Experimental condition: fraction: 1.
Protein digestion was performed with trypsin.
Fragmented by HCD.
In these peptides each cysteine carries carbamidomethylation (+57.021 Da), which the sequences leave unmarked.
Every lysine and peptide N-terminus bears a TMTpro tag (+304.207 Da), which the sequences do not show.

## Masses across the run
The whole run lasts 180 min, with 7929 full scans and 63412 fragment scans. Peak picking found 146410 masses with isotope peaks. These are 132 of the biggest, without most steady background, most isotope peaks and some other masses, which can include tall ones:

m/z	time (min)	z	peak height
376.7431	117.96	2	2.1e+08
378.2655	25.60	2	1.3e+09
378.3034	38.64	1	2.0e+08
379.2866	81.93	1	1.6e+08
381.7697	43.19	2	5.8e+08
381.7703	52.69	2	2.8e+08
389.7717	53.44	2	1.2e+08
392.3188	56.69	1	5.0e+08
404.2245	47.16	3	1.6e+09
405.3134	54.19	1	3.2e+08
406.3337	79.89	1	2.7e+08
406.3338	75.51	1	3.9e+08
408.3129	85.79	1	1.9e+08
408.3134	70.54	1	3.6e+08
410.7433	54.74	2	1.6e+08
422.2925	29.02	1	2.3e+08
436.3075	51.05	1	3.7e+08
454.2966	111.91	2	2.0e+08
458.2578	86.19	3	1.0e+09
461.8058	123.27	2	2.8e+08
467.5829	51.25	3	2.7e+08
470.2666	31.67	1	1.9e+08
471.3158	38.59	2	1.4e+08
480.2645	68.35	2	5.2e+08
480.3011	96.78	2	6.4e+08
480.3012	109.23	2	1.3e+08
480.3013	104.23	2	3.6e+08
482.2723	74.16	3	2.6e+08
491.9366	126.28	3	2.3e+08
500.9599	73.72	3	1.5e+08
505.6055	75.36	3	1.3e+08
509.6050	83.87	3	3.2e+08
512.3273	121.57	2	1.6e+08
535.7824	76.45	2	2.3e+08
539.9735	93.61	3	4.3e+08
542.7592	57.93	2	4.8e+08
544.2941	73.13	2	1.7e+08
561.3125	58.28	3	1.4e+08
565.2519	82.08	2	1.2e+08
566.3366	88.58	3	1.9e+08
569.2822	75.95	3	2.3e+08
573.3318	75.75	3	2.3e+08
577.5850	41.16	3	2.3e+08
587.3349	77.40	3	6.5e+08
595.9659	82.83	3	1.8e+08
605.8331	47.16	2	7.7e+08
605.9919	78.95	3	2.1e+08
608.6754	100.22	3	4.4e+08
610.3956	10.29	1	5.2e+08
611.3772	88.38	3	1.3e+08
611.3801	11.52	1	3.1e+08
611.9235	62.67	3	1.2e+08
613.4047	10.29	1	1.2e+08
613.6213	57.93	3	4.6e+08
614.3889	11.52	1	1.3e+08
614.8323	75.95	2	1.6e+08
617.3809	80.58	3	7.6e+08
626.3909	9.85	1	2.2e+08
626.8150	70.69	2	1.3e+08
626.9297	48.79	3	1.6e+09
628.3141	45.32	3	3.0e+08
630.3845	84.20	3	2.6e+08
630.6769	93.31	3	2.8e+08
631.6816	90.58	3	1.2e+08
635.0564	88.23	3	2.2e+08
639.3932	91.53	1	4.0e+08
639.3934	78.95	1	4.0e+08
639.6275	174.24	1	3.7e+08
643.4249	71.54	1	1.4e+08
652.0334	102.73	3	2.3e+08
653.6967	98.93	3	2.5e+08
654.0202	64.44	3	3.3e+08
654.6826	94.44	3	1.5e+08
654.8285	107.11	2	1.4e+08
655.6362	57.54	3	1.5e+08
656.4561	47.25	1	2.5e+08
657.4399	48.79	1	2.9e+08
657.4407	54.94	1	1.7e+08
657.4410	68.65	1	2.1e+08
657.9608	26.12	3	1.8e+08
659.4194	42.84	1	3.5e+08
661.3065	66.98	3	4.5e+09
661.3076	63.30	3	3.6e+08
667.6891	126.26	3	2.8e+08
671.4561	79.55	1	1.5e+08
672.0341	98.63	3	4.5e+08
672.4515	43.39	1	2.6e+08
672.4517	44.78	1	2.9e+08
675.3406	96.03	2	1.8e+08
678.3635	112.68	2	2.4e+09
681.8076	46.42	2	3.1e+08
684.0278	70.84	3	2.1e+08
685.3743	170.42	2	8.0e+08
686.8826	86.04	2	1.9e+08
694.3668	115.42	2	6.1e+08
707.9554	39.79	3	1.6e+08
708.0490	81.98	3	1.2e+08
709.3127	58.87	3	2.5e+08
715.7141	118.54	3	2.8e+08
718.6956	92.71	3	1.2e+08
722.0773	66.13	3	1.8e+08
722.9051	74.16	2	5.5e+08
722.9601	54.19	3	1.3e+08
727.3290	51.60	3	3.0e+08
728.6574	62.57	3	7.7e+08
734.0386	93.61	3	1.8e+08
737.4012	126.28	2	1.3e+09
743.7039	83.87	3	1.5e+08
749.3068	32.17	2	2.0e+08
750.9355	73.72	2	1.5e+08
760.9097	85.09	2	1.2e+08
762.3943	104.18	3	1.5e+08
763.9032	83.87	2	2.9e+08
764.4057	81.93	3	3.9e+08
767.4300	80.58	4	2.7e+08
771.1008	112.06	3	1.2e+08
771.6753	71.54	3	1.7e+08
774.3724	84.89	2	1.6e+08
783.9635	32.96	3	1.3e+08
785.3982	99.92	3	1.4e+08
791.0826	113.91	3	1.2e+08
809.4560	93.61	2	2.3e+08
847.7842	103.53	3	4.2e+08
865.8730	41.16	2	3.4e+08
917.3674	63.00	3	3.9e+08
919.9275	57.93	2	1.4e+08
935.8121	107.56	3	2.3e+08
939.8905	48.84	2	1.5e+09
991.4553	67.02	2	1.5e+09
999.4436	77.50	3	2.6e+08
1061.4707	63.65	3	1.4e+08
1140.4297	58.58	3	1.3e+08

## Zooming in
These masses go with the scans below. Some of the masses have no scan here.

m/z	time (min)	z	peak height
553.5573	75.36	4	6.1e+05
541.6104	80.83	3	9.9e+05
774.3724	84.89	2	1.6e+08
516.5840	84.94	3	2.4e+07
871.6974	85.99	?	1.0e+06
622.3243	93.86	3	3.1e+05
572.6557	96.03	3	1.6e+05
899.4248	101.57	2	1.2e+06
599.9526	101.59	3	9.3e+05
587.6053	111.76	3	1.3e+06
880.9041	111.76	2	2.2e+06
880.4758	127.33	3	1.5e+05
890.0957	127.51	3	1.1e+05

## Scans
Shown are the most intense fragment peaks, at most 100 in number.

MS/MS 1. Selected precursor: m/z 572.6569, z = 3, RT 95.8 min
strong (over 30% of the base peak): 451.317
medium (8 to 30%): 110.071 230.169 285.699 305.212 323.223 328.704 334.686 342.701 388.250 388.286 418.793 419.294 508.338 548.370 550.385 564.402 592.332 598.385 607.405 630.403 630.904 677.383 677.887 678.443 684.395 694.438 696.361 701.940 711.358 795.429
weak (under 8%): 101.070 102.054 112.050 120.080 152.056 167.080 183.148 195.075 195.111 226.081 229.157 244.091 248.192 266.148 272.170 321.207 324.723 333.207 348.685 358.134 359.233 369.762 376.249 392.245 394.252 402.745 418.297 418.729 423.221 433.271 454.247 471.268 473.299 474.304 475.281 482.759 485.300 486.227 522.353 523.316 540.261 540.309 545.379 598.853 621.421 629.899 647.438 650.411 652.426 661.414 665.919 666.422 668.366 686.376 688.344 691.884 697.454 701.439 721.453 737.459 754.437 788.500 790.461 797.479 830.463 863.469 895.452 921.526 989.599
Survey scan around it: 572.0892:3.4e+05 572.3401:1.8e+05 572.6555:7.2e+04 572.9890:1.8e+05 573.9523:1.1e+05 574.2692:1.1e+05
Possible peptides:
#1 T[+79.9663]PLVNENLK 99%
Fragment ions:
imm. E: 102.054
intact tag: 305.212
int. NEN: 358.134
y1: 451.317
b2-H3PO4: 485.300
b1: 486.227
y2: 564.402
b3-H3PO4: 598.385
y3-NH3: 661.414
a3: 668.366
y3: 678.443
b3: 696.361
b4-H3PO4: 697.454
y4-NH3: 790.461
b4: 795.429
y5: 921.526

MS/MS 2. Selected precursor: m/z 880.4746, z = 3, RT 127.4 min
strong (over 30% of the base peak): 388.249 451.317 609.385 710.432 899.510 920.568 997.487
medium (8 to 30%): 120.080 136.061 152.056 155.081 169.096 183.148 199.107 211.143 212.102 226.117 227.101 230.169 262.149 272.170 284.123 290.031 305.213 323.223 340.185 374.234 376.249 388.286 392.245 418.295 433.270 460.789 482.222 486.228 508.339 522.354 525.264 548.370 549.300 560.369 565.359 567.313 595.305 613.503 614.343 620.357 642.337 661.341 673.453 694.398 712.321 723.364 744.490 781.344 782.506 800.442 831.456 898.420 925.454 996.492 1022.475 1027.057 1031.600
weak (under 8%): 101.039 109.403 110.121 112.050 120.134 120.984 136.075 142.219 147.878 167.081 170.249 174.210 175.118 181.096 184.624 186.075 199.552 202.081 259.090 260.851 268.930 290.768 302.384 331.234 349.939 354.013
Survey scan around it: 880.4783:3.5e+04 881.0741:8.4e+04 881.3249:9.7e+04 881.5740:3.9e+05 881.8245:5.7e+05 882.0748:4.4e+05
Possible peptides:
#1 T[+79.9663]PESVVPTGPELQPLTSAK 99%
Fragment ions:
int. GPE: 284.123
intact tag: 305.213
int. PEL: 340.185
y1: 451.317
y6^2: 460.789
int. PTGPE: 482.222
b1: 486.228
y2: 522.354
int. PTGPEL: 595.305
y3: 609.385
b3-H3PO4: 614.343
y10^2: 694.398
y4: 710.432
b3: 712.321
b4-H2O: 781.344
b5-H3PO4: 800.442
b5: 898.420
b6-H3PO4: 899.510
y6: 920.568
b6: 997.487
y7-NH3: 1031.600

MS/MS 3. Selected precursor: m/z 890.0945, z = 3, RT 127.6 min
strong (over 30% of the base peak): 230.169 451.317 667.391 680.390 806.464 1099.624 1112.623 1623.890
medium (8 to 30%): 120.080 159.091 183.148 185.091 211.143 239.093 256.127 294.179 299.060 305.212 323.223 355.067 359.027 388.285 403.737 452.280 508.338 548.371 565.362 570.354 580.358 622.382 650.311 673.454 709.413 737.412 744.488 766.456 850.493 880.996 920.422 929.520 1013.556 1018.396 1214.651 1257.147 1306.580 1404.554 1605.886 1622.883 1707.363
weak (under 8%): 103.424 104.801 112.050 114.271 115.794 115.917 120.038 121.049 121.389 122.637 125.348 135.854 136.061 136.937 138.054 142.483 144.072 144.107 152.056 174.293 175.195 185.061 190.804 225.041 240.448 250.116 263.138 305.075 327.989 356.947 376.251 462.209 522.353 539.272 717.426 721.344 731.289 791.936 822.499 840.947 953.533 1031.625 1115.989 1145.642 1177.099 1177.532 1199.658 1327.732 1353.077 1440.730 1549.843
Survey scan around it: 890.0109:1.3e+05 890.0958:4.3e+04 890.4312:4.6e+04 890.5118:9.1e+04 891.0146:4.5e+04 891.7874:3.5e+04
Possible peptides:
#1 SS[+79.9663]GDGTEWAEPITFPSGGGK 60%
#2 S[+79.9663]SGDGTEWAEPITFPSGGGK 20%
#3 SSGDGT[+79.9663]EWAEPITFPSGGGK 10%
Same sequence; the site is what is uncertain.
Fragment ions for the leading candidate:
imm. F: 120.080
imm. W: 159.091
intact tag: 305.212
y6^2: 403.737
y1: 451.317
y2: 508.338
y3: 565.362
y4: 622.382
y5: 709.413
b4: 731.289
y6: 806.464
b7-H3PO4: 920.422
y7: 953.533
b7: 1018.396
b9-H3PO4: 1177.532
b10-H3PO4: 1306.580
b10: 1404.554

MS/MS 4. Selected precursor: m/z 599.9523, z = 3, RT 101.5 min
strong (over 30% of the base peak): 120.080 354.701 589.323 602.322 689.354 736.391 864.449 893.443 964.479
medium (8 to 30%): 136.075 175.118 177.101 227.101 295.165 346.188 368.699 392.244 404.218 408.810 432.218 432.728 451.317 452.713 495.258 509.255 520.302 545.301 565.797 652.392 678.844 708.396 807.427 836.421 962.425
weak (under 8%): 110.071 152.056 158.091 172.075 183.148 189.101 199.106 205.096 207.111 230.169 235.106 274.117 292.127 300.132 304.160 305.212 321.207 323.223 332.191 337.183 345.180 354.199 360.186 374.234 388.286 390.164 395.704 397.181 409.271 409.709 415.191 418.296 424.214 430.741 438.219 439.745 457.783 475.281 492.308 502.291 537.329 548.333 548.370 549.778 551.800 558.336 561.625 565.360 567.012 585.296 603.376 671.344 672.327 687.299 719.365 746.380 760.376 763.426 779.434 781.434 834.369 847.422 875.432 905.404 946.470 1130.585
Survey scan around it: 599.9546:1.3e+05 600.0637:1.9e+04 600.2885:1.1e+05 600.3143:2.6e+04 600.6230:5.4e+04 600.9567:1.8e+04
Possible peptides:
#1 SQS[+79.9663]FAGFSGLQER 99%
Fragment ions:
imm. F: 120.080
y1-NH3: 158.091
y1: 175.118
int. GF-CO: 177.101
int. GF: 205.096
int. FS-CO: 207.111
int. FS: 235.106
int. GFS-H2O: 274.117
int. GFS: 292.127
y2: 304.160
intact tag: 305.212
y6^2: 345.180
b1: 392.244
y7-H2O^2: 409.709
y3-NH3: 415.191
y3: 432.218
y8-H2O^2: 438.219
a2: 492.308
b2-H2O: 502.291
b2: 520.302
y4: 545.301
y5-NH3: 585.296
b3-H3PO4: 589.323
y5: 602.322
y6-H2O: 671.344
y6-NH3: 672.327
b3: 687.299
y6: 689.354
b4-H3PO4: 736.391
b5-H3PO4: 807.427
b4: 834.369
y7: 836.421
b6-H3PO4: 864.449
y8-H2O: 875.432
y8: 893.443
b5: 905.404
y9-H2O: 946.470
b6: 962.425
y9: 964.479

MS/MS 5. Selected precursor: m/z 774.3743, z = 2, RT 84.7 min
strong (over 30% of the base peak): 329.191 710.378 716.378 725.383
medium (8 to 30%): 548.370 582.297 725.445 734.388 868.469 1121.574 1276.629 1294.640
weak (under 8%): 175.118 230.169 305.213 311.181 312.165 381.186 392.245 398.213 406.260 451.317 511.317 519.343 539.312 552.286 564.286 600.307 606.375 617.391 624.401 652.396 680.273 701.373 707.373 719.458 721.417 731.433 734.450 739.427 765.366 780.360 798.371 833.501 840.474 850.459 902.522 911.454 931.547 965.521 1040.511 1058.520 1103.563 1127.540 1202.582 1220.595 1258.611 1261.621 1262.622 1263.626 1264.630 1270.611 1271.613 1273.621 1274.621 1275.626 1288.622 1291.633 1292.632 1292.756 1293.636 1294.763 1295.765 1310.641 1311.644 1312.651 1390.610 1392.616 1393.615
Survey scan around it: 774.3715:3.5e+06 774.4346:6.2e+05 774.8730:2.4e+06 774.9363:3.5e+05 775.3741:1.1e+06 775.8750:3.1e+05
Possible peptides:
#1 SFLSEPSS[+79.9663]PGR 95%
Fragment ions:
y1: 175.118
intact tag: 305.213
y3-H2O: 311.181
y3-NH3: 312.165
y3: 329.191
b1: 392.245
y4-H3PO4: 398.213
a2: 511.317
b2: 539.312
y6-H3PO4: 582.297
a3: 624.401
b3: 652.396
y6: 680.273
b4-H2O: 721.417
precursor-H3PO4^2: 725.383
b4: 739.427
precursor-H2O^2: 765.366
y8-H3PO4: 798.371
a5: 840.474
b5-H2O: 850.459
b5: 868.469
y9-H3PO4: 911.454
b6: 965.521
y10-H3PO4: 1058.520
b8-H3PO4: 1121.574

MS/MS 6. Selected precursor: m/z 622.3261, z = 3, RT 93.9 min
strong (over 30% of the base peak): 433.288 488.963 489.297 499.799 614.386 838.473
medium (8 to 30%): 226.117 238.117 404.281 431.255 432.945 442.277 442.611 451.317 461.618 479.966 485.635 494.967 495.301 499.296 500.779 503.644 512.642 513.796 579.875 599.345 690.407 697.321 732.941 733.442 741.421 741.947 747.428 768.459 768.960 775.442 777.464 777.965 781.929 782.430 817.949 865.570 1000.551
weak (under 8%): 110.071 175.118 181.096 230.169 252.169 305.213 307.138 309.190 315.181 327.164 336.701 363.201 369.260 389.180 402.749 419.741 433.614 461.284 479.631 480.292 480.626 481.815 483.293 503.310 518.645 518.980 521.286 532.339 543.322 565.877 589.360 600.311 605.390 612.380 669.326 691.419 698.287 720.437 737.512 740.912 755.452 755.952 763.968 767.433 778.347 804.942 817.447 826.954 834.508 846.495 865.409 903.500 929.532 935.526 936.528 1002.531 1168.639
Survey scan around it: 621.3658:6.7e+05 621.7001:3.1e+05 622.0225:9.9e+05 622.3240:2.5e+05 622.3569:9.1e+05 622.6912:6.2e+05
Possible peptides:
#1 GS[+79.9663]PAPAPQYLPVAGR 85%
Fragment ions:
y1: 175.118
intact tag: 305.213
b2-H3PO4: 431.255
y5: 499.296
y9^2: 500.779
b4-H3PO4: 599.345
y6: 612.380
a4: 669.326
b4: 697.321
b6-H3PO4: 767.433
y7: 775.442
b6: 865.409
y8: 903.500
y9: 1000.551
y11: 1168.639

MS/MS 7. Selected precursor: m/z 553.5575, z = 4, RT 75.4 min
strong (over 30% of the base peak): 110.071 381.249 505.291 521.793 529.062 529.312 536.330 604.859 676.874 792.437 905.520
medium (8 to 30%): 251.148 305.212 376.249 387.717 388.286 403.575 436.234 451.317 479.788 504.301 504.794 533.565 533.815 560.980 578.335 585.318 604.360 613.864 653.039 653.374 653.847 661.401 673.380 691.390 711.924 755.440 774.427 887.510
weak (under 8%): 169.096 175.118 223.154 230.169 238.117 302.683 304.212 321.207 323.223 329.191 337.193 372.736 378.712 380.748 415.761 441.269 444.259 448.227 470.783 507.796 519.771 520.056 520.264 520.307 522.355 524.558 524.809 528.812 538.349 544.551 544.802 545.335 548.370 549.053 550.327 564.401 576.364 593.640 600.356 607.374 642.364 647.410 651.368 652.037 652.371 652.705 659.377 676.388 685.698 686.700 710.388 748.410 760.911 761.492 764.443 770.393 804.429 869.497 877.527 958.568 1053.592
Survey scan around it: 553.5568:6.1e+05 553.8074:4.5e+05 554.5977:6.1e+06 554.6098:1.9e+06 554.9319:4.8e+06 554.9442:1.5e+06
Possible peptides:
#1 AEVSTIHLQS[+79.9663]PGRK 99%
Fragment ions:
imm. H: 110.071
int. IH-CO: 223.154
int. IH: 251.148
y2^2: 304.212
intact tag: 305.212
y4-NH3^2: 372.736
b1: 376.249
y4^2: 381.249
y5-H3PO4^2: 415.761
y8^3: 436.234
y1: 451.317
y6-H3PO4^2: 479.788
b2: 505.291
y6-H2O^2: 519.771
y6-NH3^2: 520.264
b7^2: 521.793
precursor-H3PO4^4: 529.062
precursor-H3PO4^4 M+1: 529.312
y7-H3PO4^2: 536.330
precursor-H2O^4: 549.053
a3: 576.364
b8^2: 578.335
y7^2: 585.318
b3: 604.360
y8-H3PO4^2: 604.859
b9^2: 642.364
y3-NH3: 647.410
y8^2: 653.847
y9-H3PO4^2: 661.401
b4-H2O: 673.380
b10-H3PO4^2: 676.874
b4: 691.390
y9^2: 710.388
y10-H3PO4^2: 711.924
y11-H3PO4^2: 755.440
y10^2: 760.911
y4: 761.492
a5: 764.443
b5-H2O: 774.427
b5: 792.437
y11^2: 804.429
y13-H3PO4^2: 869.497
a6: 877.527
b6-H2O: 887.510
b6: 905.520
y6-H3PO4: 958.568

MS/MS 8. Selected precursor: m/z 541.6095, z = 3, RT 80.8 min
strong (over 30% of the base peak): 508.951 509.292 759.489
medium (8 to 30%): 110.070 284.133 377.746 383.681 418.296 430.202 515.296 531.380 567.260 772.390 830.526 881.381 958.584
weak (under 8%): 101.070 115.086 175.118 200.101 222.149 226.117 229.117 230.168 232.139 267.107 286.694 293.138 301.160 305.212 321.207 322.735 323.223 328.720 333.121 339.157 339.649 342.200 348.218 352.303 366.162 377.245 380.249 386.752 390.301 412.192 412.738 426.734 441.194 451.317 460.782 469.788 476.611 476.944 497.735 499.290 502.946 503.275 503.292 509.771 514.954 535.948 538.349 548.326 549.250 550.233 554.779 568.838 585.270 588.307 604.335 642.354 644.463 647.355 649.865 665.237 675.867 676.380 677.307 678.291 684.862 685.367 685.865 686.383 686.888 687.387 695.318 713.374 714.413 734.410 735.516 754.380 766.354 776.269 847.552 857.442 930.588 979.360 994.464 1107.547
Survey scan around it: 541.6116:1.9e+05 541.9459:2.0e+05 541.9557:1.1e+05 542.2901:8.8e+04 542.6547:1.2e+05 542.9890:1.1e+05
Possible peptides:
#1 ILLDAQHES[+79.9663]GR 99%
Fragment ions:
imm. Q: 101.070
imm. H: 110.070
y1: 175.118
int. AQ: 200.101
int. LD: 229.117
y2: 232.139
int. HE: 267.107
y5-H3PO4^2: 284.133
y3-H3PO4: 301.160
intact tag: 305.212
y5^2: 333.121
int. LLD: 342.200
y7-H3PO4^2: 383.681
a1: 390.301
b1: 418.296
y4-H3PO4: 430.202
y8-H3PO4^2: 441.194
y9-H3PO4^2: 497.735
precursor-H3PO4^3: 508.951
b2: 531.380
b7^2: 548.326
y5-H3PO4: 567.260
b8-NH3^2: 604.335
b3: 644.463
b9-H3PO4^2: 647.355
y5: 665.237
b10-H3PO4^2: 675.867
y6-H3PO4: 695.318
b4: 759.489
y7-H3PO4: 766.354
y6-NH3: 776.269
b5: 830.526
y8-H3PO4: 881.381
a6: 930.588
b6: 958.584
y8: 979.360
y9-H3PO4: 994.464
y10-H3PO4: 1107.547

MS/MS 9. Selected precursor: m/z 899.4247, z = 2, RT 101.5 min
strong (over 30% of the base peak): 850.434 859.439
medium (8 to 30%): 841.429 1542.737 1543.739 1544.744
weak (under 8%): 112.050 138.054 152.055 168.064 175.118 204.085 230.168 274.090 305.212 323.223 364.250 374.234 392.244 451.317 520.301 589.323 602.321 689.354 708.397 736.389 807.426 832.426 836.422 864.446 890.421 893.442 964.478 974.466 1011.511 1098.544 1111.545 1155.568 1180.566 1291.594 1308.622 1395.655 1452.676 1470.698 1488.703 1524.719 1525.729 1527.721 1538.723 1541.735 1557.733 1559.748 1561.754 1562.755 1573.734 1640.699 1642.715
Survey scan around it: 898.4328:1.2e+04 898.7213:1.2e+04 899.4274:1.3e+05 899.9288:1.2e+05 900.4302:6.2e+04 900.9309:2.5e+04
The same neutral mass as scan 4, in a different charge state and at about the same time. Recurring here: that scan's b1, b2, y1, y5, y6, y7, y8 and y9.
Possible peptides:
#1 SQS[+79.9663]FAGFSGLQER 99%
Fragment ions:
y1: 175.118
intact tag: 305.212
a1: 364.250
b1: 392.244
b2: 520.301
b3-H3PO4: 589.323
y5: 602.321
y6: 689.354
b4-H3PO4: 736.389
b5-H3PO4: 807.426
y7: 836.422
precursor-H3PO4^2: 850.434
b6-H3PO4: 864.446
precursor-H2O^2: 890.421
y8: 893.442
y9: 964.478
b7-H3PO4: 1011.511
b8-H3PO4: 1098.544
y10: 1111.545
b9-H3PO4: 1155.568
y11-H3PO4: 1180.566
y12-H3PO4: 1308.622

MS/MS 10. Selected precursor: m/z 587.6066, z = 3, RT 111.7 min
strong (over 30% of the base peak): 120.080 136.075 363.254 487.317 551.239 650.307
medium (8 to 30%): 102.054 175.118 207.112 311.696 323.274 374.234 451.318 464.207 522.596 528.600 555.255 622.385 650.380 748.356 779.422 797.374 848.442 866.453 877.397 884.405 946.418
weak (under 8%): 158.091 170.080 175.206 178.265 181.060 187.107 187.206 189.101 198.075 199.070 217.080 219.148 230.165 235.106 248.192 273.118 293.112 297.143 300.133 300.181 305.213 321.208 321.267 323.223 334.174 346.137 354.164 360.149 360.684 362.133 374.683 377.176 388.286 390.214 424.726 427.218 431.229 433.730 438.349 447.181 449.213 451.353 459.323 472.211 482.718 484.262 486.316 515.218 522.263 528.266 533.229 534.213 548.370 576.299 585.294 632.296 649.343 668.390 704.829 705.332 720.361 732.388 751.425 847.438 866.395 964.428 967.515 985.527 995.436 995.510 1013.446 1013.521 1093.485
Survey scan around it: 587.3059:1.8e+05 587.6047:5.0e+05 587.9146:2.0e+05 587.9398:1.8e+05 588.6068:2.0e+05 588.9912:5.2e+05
Possible peptides:
#1 S[+79.9663]LYESFVSSSDR 99%
Fragment ions:
imm. E: 102.054
imm. F: 120.080
imm. Y: 136.075
y1-NH3: 158.091
y1: 175.118
int. VS: 187.107
int. ES-H2O: 199.070
int. SF-CO: 207.112
int. ES: 217.080
int. SF: 235.106
y2-NH3: 273.118
int. YE: 293.112
intact tag: 305.213
int. SFV: 334.174
y3-NH3: 360.149
y3: 377.176
y4-NH3: 447.181
y4: 464.207
b1: 472.211
b2-H3PO4: 487.317
y5-H2O: 533.229
y5-NH3: 534.213
y5: 551.239
b2: 585.294
y6-H2O: 632.296
y6: 650.307
b3-H3PO4: 650.380
a3: 720.361
b3: 748.356
b4-H3PO4: 779.422
y7: 797.374
y8-H2O: 866.395
b5-H3PO4: 866.453
b4: 877.397
y8: 884.405
b5-H2O: 946.418
b5: 964.428
y9-H2O: 995.436
y9: 1013.446
b6-H3PO4: 1013.521
b6-H2O: 1093.485

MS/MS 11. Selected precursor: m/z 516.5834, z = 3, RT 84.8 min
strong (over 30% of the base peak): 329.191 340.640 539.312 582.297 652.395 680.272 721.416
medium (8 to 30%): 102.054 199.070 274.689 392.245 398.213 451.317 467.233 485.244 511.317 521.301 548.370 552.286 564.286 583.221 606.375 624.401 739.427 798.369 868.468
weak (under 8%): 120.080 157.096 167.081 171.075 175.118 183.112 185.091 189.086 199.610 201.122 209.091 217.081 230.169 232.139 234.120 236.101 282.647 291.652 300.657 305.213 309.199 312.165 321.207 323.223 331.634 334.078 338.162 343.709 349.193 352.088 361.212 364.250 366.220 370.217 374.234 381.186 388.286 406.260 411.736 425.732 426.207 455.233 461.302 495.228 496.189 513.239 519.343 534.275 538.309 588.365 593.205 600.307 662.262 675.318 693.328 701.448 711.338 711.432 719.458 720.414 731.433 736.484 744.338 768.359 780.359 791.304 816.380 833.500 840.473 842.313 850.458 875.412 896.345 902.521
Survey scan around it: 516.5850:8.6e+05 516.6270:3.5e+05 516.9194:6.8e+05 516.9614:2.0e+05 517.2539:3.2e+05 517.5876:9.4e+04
The same neutral mass as scan 5, in a different charge state and at about the same time. The peaks in common include scan 5's b1, b2, b3, b4, b5, y1, y3 and y6.
Possible peptides:
#1 SFLSEPSS[+79.9663]PGR 99%
Fragment ions:
imm. E: 102.054
imm. F: 120.080
int. PS-CO: 157.096
int. PS-H2O: 167.081
y1: 175.118
int. LS-H2O: 183.112
int. PS: 185.091
int. SE-CO: 189.086
int. SE-H2O: 199.070
y4-H3PO4^2: 199.610
int. LS: 201.122
int. SE: 217.081
y2: 232.139
y6-H3PO4^2: 291.652
intact tag: 305.213
y3-NH3: 312.165
y3: 329.191
y6-H2O^2: 331.634
int. PSS[+79.9663]-H2O: 334.078
y6^2: 340.640
int. PSS[+79.9663]: 352.088
a1: 364.250
b1: 392.245
y4-H3PO4: 398.213
y5-H3PO4: 485.244
y4: 496.189
a2: 511.317
b2-H2O: 521.301
b2: 539.312
y6-H3PO4: 582.297
y5: 583.221
a3: 624.401
b3: 652.395
y6-H2O: 662.262
y6: 680.272
y7-H3PO4: 711.338
a4: 711.432
b4-H2O: 721.416
b4: 739.427
y7-H2O: 791.304
y8-H3PO4: 798.369
a5: 840.473
b5-H2O: 850.458
b5: 868.468
y8: 896.345

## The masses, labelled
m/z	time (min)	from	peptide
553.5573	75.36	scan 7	AEVSTIHLQS[+79.9663]PGRK
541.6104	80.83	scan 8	ILLDAQHES[+79.9663]GR
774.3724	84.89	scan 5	SFLSEPSS[+79.9663]PGR
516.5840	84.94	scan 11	SFLSEPSS[+79.9663]PGR
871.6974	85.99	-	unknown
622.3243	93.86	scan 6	GS[+79.9663]PAPAPQYLPVAGR
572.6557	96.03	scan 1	T[+79.9663]PLVNENLK
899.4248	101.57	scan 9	SQS[+79.9663]FAGFSGLQER
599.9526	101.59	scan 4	SQS[+79.9663]FAGFSGLQER
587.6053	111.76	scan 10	S[+79.9663]LYESFVSSSDR
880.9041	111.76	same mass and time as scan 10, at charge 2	S[+79.9663]LYESFVSSSDR
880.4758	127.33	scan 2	T[+79.9663]PESVVPTGPELQPLTSAK
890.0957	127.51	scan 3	SS[+79.9663]GDGTEWAEPITFPSGGGK (site uncertain)